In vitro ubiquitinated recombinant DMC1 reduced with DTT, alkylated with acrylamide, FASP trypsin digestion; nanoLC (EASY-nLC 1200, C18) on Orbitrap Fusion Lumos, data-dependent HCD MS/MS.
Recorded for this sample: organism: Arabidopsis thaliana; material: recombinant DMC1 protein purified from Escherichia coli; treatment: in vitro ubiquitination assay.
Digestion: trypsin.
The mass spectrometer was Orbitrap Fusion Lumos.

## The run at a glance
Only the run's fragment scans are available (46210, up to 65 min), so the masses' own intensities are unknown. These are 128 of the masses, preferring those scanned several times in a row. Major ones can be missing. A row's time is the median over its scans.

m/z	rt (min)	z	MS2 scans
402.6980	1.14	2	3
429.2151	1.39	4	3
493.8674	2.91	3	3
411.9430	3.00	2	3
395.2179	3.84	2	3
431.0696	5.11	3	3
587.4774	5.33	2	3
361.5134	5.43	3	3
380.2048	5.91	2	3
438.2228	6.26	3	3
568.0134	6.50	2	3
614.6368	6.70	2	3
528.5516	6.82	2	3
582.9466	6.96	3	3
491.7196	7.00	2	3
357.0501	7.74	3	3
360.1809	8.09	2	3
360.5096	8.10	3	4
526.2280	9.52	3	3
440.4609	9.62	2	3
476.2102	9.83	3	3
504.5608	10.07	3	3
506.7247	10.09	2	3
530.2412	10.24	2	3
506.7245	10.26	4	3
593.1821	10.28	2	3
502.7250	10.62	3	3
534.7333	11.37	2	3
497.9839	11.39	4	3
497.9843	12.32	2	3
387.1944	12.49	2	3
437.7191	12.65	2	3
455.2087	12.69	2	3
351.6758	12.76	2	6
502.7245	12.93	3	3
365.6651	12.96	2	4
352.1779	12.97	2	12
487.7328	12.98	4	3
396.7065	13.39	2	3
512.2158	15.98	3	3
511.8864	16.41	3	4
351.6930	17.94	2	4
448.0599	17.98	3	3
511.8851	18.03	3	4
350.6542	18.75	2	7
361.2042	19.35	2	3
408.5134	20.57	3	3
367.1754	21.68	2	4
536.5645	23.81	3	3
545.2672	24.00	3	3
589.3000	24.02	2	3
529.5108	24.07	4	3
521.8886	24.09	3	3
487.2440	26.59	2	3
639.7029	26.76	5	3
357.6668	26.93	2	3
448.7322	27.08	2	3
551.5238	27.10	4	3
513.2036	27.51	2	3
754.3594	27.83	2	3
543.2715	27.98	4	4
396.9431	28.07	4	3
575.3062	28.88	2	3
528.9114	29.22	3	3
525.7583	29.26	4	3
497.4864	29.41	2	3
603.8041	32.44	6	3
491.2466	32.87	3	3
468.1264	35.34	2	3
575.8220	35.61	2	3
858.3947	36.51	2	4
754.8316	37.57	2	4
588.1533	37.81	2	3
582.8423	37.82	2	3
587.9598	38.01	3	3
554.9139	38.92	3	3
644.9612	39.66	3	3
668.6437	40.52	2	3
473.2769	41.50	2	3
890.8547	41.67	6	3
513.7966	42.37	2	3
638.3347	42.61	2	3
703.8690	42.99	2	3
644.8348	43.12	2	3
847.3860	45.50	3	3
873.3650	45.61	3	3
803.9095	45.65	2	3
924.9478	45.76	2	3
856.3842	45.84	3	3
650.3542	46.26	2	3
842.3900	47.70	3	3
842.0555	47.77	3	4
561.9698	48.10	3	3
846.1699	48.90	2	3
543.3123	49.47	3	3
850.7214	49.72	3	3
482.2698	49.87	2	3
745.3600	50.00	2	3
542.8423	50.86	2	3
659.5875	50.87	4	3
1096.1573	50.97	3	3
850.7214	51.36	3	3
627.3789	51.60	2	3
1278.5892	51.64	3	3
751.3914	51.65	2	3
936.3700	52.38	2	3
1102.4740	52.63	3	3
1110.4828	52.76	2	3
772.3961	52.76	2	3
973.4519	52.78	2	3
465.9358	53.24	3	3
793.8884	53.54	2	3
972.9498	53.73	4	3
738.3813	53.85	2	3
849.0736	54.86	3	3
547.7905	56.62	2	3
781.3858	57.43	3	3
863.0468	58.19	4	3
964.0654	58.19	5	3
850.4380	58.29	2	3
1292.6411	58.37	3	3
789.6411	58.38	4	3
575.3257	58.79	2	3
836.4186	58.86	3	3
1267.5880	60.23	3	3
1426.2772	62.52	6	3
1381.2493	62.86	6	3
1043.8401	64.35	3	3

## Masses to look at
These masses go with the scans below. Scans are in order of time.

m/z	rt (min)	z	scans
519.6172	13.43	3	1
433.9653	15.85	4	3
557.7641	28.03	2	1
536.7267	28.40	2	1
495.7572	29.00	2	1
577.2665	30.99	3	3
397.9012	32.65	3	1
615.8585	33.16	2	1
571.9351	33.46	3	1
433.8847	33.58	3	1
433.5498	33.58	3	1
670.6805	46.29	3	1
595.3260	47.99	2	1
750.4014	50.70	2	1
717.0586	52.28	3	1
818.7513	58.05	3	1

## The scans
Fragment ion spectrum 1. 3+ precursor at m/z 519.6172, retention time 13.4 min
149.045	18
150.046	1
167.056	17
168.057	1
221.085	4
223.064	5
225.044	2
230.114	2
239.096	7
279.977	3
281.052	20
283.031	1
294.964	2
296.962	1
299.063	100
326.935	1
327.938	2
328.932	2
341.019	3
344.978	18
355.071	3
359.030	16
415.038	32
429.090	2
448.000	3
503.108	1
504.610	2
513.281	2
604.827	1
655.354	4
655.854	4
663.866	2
Annotated peaks:
- 230.114: b2
- 513.281: p-18^3+
- 604.827: y11-17^2+
- 655.354: y12-17^2+
- 655.854: b12^2+
- 663.866: y12^2+
Best match: TQTAERPATTRPAR at M+1 (confidence 40%)

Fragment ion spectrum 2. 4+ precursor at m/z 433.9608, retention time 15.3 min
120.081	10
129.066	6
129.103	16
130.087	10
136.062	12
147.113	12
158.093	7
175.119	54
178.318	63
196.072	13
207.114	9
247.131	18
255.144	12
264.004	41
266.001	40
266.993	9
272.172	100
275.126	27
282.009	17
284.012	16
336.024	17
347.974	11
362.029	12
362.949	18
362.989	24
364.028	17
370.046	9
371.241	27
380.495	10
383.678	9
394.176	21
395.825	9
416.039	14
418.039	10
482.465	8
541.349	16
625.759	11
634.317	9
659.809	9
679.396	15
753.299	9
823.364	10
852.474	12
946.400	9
Annotated peaks: nothing assigned
Best match: not identified

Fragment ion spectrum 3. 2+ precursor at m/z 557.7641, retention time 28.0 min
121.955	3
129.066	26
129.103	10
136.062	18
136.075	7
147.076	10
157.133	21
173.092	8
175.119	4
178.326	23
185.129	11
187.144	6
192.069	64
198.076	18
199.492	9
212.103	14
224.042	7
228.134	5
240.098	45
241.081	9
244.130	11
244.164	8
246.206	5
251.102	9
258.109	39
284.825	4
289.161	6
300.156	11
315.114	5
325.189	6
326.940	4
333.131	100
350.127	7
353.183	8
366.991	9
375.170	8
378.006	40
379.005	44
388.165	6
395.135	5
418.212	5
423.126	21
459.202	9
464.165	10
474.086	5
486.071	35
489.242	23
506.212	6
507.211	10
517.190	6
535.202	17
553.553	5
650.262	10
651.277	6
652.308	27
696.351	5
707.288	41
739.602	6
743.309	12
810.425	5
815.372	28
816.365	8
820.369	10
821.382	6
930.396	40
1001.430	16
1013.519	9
Annotated peaks:
- 136.075: imm Y
- 157.133: a2
- 175.119: y1
- 185.129: b2
- 289.161: y2
- 300.156: b3
- 418.212: y3
- 489.242: y4
- 652.308: y5
- 815.372: y6
- 930.396: y7
- 1001.430: y8
Best match: LADYYAENR (confidence 99%)

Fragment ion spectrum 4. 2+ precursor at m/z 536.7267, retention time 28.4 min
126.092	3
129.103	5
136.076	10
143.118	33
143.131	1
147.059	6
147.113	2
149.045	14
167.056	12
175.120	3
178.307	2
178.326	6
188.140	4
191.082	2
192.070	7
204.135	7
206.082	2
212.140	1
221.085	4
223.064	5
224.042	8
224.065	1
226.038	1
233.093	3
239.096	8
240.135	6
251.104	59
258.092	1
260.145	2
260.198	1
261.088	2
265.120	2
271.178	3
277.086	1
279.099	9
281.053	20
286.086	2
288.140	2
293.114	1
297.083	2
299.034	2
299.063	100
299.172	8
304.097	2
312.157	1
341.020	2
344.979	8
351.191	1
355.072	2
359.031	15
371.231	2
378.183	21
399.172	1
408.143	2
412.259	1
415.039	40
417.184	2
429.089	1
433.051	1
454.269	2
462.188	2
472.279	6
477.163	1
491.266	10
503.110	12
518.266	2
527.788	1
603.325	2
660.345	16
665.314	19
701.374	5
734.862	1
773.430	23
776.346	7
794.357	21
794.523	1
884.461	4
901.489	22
Annotated peaks:
- 129.103: y1-18
- 136.076: imm Y
- 147.113: y1
- 204.135: y2
- 251.104: a2
- 261.088: b2-18
- 279.099: b2
- 378.183: y3
- 399.172: int(EC[Propionamide]L-18)
- 408.143: b3
- 417.184: int(EC[Propionamide]L)
- 462.188: int(C[Propionamide]LC[Propionamide])
- 491.266: y4
- 665.314: y5
- 776.346: y6-18
- 794.357: y6
Best match: DYEC[Propionamide]LC[Propionamide]GK (confidence 99%)

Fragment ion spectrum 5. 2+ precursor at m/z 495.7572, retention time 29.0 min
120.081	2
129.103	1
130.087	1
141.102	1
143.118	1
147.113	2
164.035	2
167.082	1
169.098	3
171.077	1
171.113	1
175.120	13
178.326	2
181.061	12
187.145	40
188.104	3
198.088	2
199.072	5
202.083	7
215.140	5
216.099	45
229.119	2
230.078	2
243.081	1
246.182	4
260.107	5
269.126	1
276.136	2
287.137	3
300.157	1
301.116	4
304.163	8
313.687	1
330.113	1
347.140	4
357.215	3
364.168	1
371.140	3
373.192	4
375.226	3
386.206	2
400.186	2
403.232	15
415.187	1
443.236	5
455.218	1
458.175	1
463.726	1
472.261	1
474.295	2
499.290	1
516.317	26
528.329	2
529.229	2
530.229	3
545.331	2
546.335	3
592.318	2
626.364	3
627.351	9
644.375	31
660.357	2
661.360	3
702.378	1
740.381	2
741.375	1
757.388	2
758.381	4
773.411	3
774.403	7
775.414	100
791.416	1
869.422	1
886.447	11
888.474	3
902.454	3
Annotated peaks:
- 175.120: y1
- 188.104: a2
- 198.088: b2-18
- 199.072: b2-17
- 216.099: b2
- 229.119: int(VE)
- 260.107: int(QM)
- 287.137: y2-17
- 304.163: y2
- 313.687: y5-18^2+
- 330.113: b3-17
- 347.140: b3
- 373.192: int(MQL)
- 386.206: y3-17
- 403.232: y3
- 443.236: y7-18^2+
- 458.175: b4-17
- 472.261: int(MQLV)
- 499.290: y4-17
- 516.317: y4
- 626.364: y5-18
- 627.351: y5-17
- 644.375: y5
- 775.414: y6
- 886.447: y7-17
Best match: SQMQLVER (confidence 99%)

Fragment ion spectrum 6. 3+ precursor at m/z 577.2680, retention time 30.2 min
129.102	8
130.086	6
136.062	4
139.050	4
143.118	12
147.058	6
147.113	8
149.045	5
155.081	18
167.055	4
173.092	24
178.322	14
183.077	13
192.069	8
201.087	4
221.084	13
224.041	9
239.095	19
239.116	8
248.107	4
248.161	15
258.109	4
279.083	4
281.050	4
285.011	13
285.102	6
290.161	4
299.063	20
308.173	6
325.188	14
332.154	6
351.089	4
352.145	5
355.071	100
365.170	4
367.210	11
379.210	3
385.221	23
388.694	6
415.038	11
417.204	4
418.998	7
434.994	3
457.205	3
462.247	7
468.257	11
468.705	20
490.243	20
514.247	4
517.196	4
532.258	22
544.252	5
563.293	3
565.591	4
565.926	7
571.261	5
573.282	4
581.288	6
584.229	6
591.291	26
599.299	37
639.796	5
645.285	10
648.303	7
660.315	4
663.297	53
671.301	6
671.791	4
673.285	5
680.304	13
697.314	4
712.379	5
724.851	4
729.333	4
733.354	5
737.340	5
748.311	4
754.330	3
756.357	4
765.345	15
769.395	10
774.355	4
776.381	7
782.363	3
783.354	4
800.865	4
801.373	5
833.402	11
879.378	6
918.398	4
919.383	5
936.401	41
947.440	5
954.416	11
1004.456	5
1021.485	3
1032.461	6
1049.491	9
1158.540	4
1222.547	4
Annotated peaks:
- 129.102: y1-18
- 130.086: y1-17
- 147.113: y1
- 173.092: a2
- 183.077: b2-18
- 201.087: b2
- 239.116: int(HT)
- 248.161: y2
- 258.109: b3
- 279.083: int(MM[Oxidation])
- 285.102: int(M[Oxidation]H)
- 308.173: int(GIH)
- 332.154: y5^2+
- 367.210: y3-18
- 379.210: int(AGIH)
- 385.221: y3
- 388.694: y6^2+
- 417.204: y7^2+
- 468.257: y4-64
- 468.705: b9-18^2+
- 490.243: b5-18
- 514.247: y4-18
- 532.258: y4
- 571.261: p-18^3+
- 591.291: b6-18
- 599.299: y5-64
- 645.285: y5-18
- 648.303: y11-64^2+
- 663.297: y5
- 671.301: y11-18^2+
- 671.791: y11-17^2+
- 673.285: b12^2+
- 680.304: y11^2+
- 712.379: y6-64
- 733.354: y13-64^2+
- 756.357: y13-18^2+
- 765.345: y13^2+
- 776.381: y6
- 783.354: b7
- 800.865: y14^2+
- 801.373: y14^2+ isotope
- 833.402: y7
- 879.378: b8-18
- 936.401: b9-18
- 947.440: y8
- 954.416: b9
- 1049.491: b10-18
- 1158.540: y10-64
- 1222.547: y10
Best match: EAGIHTC[Propionamide]NGLMM[Oxidation]HTK (confidence 98%)

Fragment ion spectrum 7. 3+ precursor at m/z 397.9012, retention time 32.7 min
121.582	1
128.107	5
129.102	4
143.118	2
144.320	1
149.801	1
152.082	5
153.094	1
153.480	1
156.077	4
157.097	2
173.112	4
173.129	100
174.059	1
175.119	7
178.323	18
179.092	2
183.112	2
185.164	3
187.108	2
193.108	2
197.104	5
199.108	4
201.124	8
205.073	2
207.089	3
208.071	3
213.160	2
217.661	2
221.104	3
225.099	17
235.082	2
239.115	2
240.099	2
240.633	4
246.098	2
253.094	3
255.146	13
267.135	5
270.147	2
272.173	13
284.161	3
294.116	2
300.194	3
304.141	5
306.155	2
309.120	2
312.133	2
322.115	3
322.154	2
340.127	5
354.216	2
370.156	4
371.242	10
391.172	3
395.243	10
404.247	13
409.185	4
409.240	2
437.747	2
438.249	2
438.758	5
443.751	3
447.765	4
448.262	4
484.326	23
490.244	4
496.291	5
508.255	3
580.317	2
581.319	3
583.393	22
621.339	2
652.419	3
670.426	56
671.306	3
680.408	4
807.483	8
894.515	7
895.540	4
Annotated peaks:
- 173.129: a2
- 175.119: y1
- 183.112: b2-18
- 185.164: int(VI-28)
- 187.108: int(SV)
- 197.104: int(SH-28)
- 201.124: b2
- 207.089: int(SH-18)
- 213.160: int(VI)
- 225.099: int(SH)
- 255.146: y2-17
- 272.173: y2
- 300.194: int(SVI)
- 304.141: int(PSH-18)
- 312.133: int(SHS)
- 322.154: int(PSH)
- 354.216: y3-17
- 371.242: y3
- 395.243: y7-18^2+
- 404.247: y7^2+
- 409.185: int(PSHS)
- 438.758: y8-18^2+
- 447.765: y8^2+
- 448.262: y8^2+ isotope
- 484.326: y4
- 496.291: y9^2+
- 508.255: int(PSHSV)
- 583.393: y5
- 621.339: int(PSHSVI)
- 652.419: y6-18
- 670.426: y6
- 807.483: y7
- 894.515: y8
Best match: SLPSHSVIVPR (confidence 99%)

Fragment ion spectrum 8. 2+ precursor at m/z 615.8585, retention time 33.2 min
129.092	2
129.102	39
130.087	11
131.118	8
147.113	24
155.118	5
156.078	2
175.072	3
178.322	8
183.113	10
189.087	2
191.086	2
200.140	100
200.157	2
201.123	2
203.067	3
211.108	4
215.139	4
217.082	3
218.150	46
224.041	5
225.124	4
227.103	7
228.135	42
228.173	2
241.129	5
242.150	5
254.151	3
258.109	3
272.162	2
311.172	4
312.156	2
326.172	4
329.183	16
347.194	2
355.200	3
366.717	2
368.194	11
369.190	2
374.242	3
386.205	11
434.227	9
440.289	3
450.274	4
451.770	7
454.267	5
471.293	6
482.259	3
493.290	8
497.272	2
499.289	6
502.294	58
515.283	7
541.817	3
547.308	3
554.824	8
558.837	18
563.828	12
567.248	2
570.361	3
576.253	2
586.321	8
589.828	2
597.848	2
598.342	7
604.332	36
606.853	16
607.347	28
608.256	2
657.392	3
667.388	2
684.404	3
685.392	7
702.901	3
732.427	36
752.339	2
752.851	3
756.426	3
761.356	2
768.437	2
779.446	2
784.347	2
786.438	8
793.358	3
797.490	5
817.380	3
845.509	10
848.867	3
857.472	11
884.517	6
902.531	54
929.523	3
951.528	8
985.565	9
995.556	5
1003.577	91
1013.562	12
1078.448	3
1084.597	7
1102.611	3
Annotated peaks:
- 129.102: y1-18
- 130.087: y1-17
- 147.113: y1
- 189.087: int(SE-28)
- 200.140: a2
- 201.123: y2-17
- 211.108: b2-17
- 215.139: int(LT)
- 217.082: int(SE)
- 218.150: y2
- 228.135: b2
- 254.151: int(LTG-18)
- 272.162: int(LTG)
- 311.172: b3-18
- 312.156: b3-17
- 329.183: b3
- 347.194: y3
- 366.717: y7^2+
- 368.194: b4-18
- 386.205: b4
- 434.227: y4
- 451.770: y9^2+
- 471.293: a5
- 482.259: b5-17
- 493.290: y10-18^2+
- 499.289: b5
- 502.294: y10^2+
- 547.308: y5
- 558.837: y11^2+
- 586.321: y6-18
- 604.332: y6
- 606.853: p-18^2+
- 607.347: p-17^2+
- 684.404: b7
- 732.427: y7
- 797.490: b8
- 845.509: y8
- 884.517: b9
- 902.531: y9
- 985.565: y10-18
- 995.556: b10-18
- 1003.577: y10
- 1013.562: b10
- 1084.597: b11
Best match: NLTGIKGLSEAK (confidence 99%)

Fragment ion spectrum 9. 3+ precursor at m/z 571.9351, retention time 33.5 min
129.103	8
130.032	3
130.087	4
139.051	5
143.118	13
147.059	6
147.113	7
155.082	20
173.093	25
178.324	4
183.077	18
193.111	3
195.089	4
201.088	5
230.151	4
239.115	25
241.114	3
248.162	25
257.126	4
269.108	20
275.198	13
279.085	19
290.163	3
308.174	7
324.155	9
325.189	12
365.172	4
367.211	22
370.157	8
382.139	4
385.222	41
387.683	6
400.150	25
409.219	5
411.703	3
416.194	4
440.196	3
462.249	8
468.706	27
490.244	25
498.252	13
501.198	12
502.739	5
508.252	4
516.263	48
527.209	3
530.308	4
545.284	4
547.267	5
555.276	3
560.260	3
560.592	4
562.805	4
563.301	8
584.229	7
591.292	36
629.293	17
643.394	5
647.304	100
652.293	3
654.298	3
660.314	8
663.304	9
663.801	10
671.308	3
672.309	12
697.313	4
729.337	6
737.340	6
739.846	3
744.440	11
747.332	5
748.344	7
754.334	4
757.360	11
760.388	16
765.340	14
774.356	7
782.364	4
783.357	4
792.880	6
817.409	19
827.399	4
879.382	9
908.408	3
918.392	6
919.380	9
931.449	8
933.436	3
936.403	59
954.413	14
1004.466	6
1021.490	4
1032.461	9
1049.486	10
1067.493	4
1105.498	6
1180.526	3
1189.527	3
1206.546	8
Relative to scan 6, this peptide measures about 16.00 Da lighter. Shared peaks include scan 6's b2, b9, y1, y2 and y3. Moved by the same mass, divided by the ion's charge: scan 6's y4 to 516.263, y5 to 647.304, y5^2+ to 324.155, y6 to 760.388, y7 to 817.409.
Annotated peaks:
- 129.103: y1-18
- 130.087: y1-17
- 147.113: y1
- 173.093: a2
- 183.077: b2-18
- 201.088: b2
- 230.151: y2-18
- 239.115: int(HT)
- 241.114: int(MH-28)
- 248.162: y2
- 269.108: int(MH)
- 308.174: int(GIH)
- 324.155: y5^2+
- 367.211: y3-18
- 370.157: int(MHT)
- 385.222: y3
- 400.150: int(MMH)
- 409.219: int(GIHT)
- 440.196: b8-18^2+
- 468.706: b9-18^2+
- 490.244: b5-18
- 498.252: y4-18
- 501.198: int(MMHT)
- 508.252: b5
- 516.263: y4
- 527.209: int(HTC[Propionamide]N)
- 591.292: b6-18
- 629.293: y5-18
- 647.304: y5
- 663.304: y11-18^2+
- 663.801: y11-18^2+ isotope
- 672.309: y11^2+
- 757.360: y13^2+
- 760.388: y6
- 765.340: b7-18
- 792.880: y14^2+
- 817.409: y7
- 879.382: b8-18
- 931.449: y8
- 936.403: b9-18
- 954.413: b9
- 1049.486: b10-18
- 1067.493: b10
- 1105.498: y9
- 1180.526: b11-18
- 1189.527: y10-17
- 1206.546: y10
Best match: EAGIHTC[Propionamide]NGLMMHTK (confidence 99%)

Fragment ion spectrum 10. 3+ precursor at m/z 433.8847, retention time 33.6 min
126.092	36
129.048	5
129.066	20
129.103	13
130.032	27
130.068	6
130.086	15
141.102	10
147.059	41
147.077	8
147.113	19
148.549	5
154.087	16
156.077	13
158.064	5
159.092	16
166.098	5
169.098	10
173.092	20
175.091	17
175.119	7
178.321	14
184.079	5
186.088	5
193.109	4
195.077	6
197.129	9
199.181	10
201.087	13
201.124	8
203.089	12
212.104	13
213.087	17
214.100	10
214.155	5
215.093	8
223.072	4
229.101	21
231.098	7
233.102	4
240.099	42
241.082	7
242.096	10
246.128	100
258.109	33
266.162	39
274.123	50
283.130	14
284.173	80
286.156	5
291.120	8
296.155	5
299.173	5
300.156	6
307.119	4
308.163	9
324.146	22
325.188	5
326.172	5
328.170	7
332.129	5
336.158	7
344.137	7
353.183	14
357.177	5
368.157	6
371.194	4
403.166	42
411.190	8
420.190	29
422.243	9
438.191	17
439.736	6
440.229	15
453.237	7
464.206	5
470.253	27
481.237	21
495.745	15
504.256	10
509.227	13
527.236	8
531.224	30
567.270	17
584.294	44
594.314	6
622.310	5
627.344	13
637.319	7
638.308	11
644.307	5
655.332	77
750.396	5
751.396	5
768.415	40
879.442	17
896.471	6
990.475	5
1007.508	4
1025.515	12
Annotated peaks:
- 129.103: y1-18
- 130.086: y1-17
- 147.059: a1
- 147.113: y1
- 159.092: imm W
- 186.088: int(AN)
- 240.099: int(EQ-18)
- 246.128: a2
- 258.109: int(EQ)
- 266.162: y2-18
- 274.123: b2
- 284.173: y2
- 299.173: int(LAN)
- 324.146: int(WH)
- 328.170: y5^2+
- 353.183: int(EQL-18)
- 357.177: int(VEQ)
- 371.194: int(EQL)
- 403.166: b3
- 438.191: int(NWH)
- 440.229: y7-17^2+
- 470.253: y3
- 504.256: y8-18^2+
- 509.227: int(ANWH)
- 531.224: b4
- 567.270: y4-17
- 584.294: y4
- 638.308: y5-17
- 644.307: b5
- 655.332: y5
- 751.396: y6-17
- 768.415: y6
- 879.442: y7-17
- 896.471: y7
- 1007.508: y8-18
- 1025.515: y8
Best match: C[Propionamide]VEQLANWHK at M+1 (confidence 99%)

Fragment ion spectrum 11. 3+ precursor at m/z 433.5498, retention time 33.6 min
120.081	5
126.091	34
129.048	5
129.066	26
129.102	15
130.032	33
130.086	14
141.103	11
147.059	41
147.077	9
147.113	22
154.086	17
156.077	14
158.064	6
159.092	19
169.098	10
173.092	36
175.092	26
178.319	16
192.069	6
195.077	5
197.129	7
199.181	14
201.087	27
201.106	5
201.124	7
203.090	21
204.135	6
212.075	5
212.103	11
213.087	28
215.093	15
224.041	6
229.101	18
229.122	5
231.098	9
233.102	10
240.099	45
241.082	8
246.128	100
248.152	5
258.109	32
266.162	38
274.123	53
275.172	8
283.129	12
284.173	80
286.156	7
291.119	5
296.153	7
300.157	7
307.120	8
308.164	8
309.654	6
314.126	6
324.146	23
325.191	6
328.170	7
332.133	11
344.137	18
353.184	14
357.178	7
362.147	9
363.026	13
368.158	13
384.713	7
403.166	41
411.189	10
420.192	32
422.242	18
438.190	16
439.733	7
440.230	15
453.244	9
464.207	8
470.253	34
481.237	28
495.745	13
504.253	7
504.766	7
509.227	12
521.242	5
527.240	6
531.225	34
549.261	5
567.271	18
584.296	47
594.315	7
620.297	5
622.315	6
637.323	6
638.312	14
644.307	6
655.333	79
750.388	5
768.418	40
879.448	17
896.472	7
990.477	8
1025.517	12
Annotated peaks:
- 129.102: y1-18
- 130.086: y1-17
- 147.059: a1
- 147.113: y1
- 159.092: imm W
- 240.099: int(EQ-18)
- 246.128: a2
- 258.109: int(EQ)
- 266.162: y2-18
- 274.123: b2
- 284.173: y2
- 296.153: int(WH-28)
- 324.146: int(WH)
- 328.170: y5^2+
- 357.178: int(VEQ)
- 384.713: y6^2+
- 403.166: b3
- 438.190: int(NWH)
- 440.230: y7-17^2+
- 470.253: y3
- 504.253: y8-18^2+
- 509.227: int(ANWH)
- 531.225: b4
- 567.271: y4-17
- 584.296: y4
- 638.312: y5-17
- 644.307: b5
- 655.333: y5
- 768.418: y6
- 879.448: y7-17
- 896.472: y7
- 1025.517: y8
Best match: C[Propionamide]VEQLANWHK (confidence 99%)

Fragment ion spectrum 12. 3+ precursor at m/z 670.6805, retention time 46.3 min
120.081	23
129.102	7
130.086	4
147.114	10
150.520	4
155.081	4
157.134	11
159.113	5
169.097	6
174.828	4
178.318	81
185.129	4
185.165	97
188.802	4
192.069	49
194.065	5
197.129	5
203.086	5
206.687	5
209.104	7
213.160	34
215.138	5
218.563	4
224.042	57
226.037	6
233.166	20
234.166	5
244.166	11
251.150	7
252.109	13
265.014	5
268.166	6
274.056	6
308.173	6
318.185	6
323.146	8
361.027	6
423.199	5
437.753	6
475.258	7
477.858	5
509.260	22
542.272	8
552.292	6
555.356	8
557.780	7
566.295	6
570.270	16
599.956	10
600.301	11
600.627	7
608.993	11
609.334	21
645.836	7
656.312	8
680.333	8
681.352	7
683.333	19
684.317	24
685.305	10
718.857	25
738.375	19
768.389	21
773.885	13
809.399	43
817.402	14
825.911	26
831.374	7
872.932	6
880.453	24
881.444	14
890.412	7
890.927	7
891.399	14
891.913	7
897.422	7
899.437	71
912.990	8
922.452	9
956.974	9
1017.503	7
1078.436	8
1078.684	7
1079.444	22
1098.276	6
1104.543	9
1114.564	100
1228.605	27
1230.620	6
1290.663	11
Annotated peaks:
- 120.081: imm F
- 185.165: a2
- 197.129: int(LT-18)
- 209.104: int(AH)
- 213.160: b2
- 215.138: int(LT)
- 252.109: int(HN)
- 308.173: int(VAH)
- 323.146: int(AHN)
- 423.199: int(DVAH)
- 475.258: b4
- 509.260: y9^2+
- 557.780: y10^2+
- 599.956: y16^3+
- 609.334: y5
- 683.333: y12^2+
- 718.857: y13^2+
- 738.375: y6
- 768.389: y14^2+
- 773.885: b14-18^2+
- 817.402: y15-17^2+
- 825.911: y15^2+
- 880.453: y8
- 881.444: b16-17^2+
- 890.927: y16-17^2+
- 899.437: y16^2+
- 1017.503: y9
- 1114.564: y10
- 1228.605: y11
Best match: VIFDVAHNPHAAEYLTGR (confidence 99%)

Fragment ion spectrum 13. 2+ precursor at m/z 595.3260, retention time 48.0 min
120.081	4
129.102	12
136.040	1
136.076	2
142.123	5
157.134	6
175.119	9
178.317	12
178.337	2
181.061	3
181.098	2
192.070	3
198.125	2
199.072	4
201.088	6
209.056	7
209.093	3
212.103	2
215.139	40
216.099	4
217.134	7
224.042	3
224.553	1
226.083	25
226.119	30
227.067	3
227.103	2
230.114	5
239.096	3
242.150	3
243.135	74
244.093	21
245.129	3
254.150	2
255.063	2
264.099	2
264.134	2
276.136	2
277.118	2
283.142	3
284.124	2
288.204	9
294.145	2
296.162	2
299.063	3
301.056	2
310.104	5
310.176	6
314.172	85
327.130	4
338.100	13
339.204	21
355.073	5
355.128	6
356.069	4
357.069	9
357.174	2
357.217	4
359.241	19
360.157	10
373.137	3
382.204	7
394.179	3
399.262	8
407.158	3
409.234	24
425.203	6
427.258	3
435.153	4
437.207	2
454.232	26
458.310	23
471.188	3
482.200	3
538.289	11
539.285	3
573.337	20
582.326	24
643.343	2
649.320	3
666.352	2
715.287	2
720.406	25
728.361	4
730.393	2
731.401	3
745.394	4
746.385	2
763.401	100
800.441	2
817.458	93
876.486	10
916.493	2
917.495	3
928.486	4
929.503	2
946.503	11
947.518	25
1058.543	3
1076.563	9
Annotated peaks:
- 136.076: imm Y
- 215.139: a2
- 243.135: b2
- 296.162: b3-18
- 310.176: y2
- 314.172: b3
- 339.204: int(IPQ)
- 357.217: int(IDK)
- 382.204: y6^2+
- 399.262: a4
- 425.203: y3
- 427.258: b4
- 454.232: int(PQID)
- 538.289: y4
- 582.326: int(PQIDK)
- 649.320: y5-17
- 666.352: y5
- 745.394: y6-18
- 763.401: y6
- 876.486: y7
- 929.503: y8-18
- 947.518: y8
- 1058.543: y9-18
- 1076.563: y9
Best match: IEAIPQIDKY (confidence 99%)

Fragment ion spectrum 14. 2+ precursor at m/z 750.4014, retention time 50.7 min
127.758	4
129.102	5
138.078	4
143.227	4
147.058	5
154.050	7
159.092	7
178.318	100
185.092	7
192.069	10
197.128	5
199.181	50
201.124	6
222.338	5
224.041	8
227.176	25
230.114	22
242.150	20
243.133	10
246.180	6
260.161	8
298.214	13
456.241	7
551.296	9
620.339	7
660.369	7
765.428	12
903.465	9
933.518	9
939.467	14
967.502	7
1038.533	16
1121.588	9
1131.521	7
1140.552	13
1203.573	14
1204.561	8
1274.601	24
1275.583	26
Annotated peaks:
- 230.114: b2
- 242.150: y2-18
- 243.133: y2-17
- 260.161: y2
- 551.296: b5
- 765.428: b7
- 939.467: b8
- 1038.533: b9
- 1121.588: b10-18
Best match: TQLAHTLC[Propionamide]VTTQL (confidence 99%)

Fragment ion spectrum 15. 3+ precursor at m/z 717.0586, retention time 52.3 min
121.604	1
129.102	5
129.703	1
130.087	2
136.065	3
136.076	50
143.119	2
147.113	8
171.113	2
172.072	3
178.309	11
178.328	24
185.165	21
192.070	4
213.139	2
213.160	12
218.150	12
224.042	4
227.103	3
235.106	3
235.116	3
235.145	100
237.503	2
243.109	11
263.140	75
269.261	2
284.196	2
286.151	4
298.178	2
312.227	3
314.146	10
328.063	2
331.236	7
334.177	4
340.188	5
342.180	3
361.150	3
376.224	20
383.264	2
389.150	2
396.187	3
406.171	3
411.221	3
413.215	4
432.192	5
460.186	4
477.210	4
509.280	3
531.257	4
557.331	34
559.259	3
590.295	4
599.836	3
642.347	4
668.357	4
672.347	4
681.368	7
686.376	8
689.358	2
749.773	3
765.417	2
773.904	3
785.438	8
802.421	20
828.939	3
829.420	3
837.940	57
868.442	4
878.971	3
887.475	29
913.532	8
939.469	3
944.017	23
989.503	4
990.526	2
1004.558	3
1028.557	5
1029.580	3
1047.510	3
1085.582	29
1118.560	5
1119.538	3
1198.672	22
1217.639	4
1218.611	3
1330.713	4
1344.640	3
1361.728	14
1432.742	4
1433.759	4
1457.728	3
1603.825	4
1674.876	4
Annotated peaks:
- 129.102: y1-18
- 130.087: y1-17
- 136.076: imm Y
- 143.119: int(VA-28)
- 147.113: y1
- 171.113: int(VA)
- 172.072: int(GN)
- 185.165: int(VI-28)
- 213.160: int(VI)
- 218.150: y2
- 227.103: int(EP)
- 235.145: a2
- 243.109: int(AGN)
- 263.140: b2
- 284.196: int(IVA)
- 312.227: int(VIV)
- 314.146: int(AGNA)
- 331.236: y3
- 334.177: int(YLG)
- 340.188: int(PEL)
- 342.180: int(VAGN)
- 376.224: b3
- 383.264: int(VIVA)
- 406.171: int(GNAY)
- 411.221: int(PELA)
- 557.331: y5
- 599.836: y11^2+
- 668.357: y6-18
- 681.368: y12^2+
- 686.376: y6
- 773.904: y14^2+
- 785.438: y7
- 802.421: y15^2+
- 828.939: y16-18^2+
- 829.420: y16-17^2+
- 837.940: y16^2+
- 878.971: y17-17^2+
- 887.475: y17^2+
- 913.532: y8
- 944.017: y18^2+
- 1028.557: y9
- 1085.582: y10
- 1198.672: y11
- 1218.611: b12-18
- 1361.728: y12
- 1432.742: y13
- 1603.825: y15
- 1674.876: y16
Best match: YVIVAGNAYLGDKVEPELAK (confidence 99%)

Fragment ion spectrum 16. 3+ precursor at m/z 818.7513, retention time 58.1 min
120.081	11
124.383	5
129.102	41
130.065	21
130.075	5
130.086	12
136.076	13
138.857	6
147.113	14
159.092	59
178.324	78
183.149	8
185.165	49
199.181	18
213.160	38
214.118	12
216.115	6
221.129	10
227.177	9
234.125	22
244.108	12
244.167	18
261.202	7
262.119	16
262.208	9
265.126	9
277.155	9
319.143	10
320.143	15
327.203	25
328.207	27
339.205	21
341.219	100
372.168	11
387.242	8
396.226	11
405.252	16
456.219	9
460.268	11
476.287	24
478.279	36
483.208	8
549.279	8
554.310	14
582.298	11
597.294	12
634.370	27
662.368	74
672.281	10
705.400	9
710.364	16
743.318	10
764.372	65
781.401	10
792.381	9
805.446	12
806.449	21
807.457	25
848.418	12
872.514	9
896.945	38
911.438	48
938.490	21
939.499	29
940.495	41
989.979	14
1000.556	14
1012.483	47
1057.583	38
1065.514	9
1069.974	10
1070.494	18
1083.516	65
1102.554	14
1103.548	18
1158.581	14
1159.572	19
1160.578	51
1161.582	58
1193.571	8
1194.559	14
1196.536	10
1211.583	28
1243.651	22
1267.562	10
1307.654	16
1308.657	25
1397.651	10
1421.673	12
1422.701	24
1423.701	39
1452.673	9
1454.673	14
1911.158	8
Annotated peaks:
- 120.081: imm F
- 129.102: y1-18
- 130.086: y1-17
- 136.076: imm Y
- 147.113: y1
- 159.092: imm W
- 216.115: int(GW-28)
- 244.108: int(GW)
- 244.167: y2
- 262.119: int(FGG)
- 277.155: int(YI)
- 319.143: int(FGGG)
- 339.205: int(PLQ)
- 341.219: y3
- 372.168: int(QGW)
- 387.242: b3-18
- 396.226: int(PLQG)
- 405.252: b3
- 456.219: y9^2+
- 460.268: y4-18
- 476.287: b4
- 478.279: y4
- 597.294: y12-18^2+
- 634.370: a5
- 662.368: b5
- 710.364: int(PLQGWQ)
- 764.372: y8
- 848.418: y16^2+
- 872.514: b7
- 896.945: y17^2+
- 911.438: y9
- 989.979: y18^2+
- 1000.556: b8
- 1012.483: y10
- 1057.583: b9
- 1065.514: y11-18
- 1083.516: y11
- 1193.571: y12-18
- 1194.559: y12-17
- 1211.583: y12
- 1243.651: b10
- 1397.651: y13
- 1454.673: y14
Best match: KYIAWPLQGWQATFGGGDHPPK (confidence 99%)

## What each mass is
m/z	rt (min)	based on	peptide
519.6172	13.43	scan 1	TQTAERPATTRPAR at M+1 (only a guess)
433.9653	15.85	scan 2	no label
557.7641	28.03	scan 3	LADYYAENR
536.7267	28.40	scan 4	DYEC[Propionamide]LC[Propionamide]GK
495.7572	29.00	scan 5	SQMQLVER
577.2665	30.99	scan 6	EAGIHTC[Propionamide]NGLMM[Oxidation]HTK
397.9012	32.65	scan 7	SLPSHSVIVPR
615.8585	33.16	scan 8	NLTGIKGLSEAK
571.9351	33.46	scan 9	EAGIHTC[Propionamide]NGLMMHTK
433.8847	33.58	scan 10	C[Propionamide]VEQLANWHK at M+1
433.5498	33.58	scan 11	C[Propionamide]VEQLANWHK
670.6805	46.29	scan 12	VIFDVAHNPHAAEYLTGR
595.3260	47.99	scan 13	IEAIPQIDKY
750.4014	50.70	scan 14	TQLAHTLC[Propionamide]VTTQL
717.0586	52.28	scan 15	YVIVAGNAYLGDKVEPELAK
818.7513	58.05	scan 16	KYIAWPLQGWQATFGGGDHPPK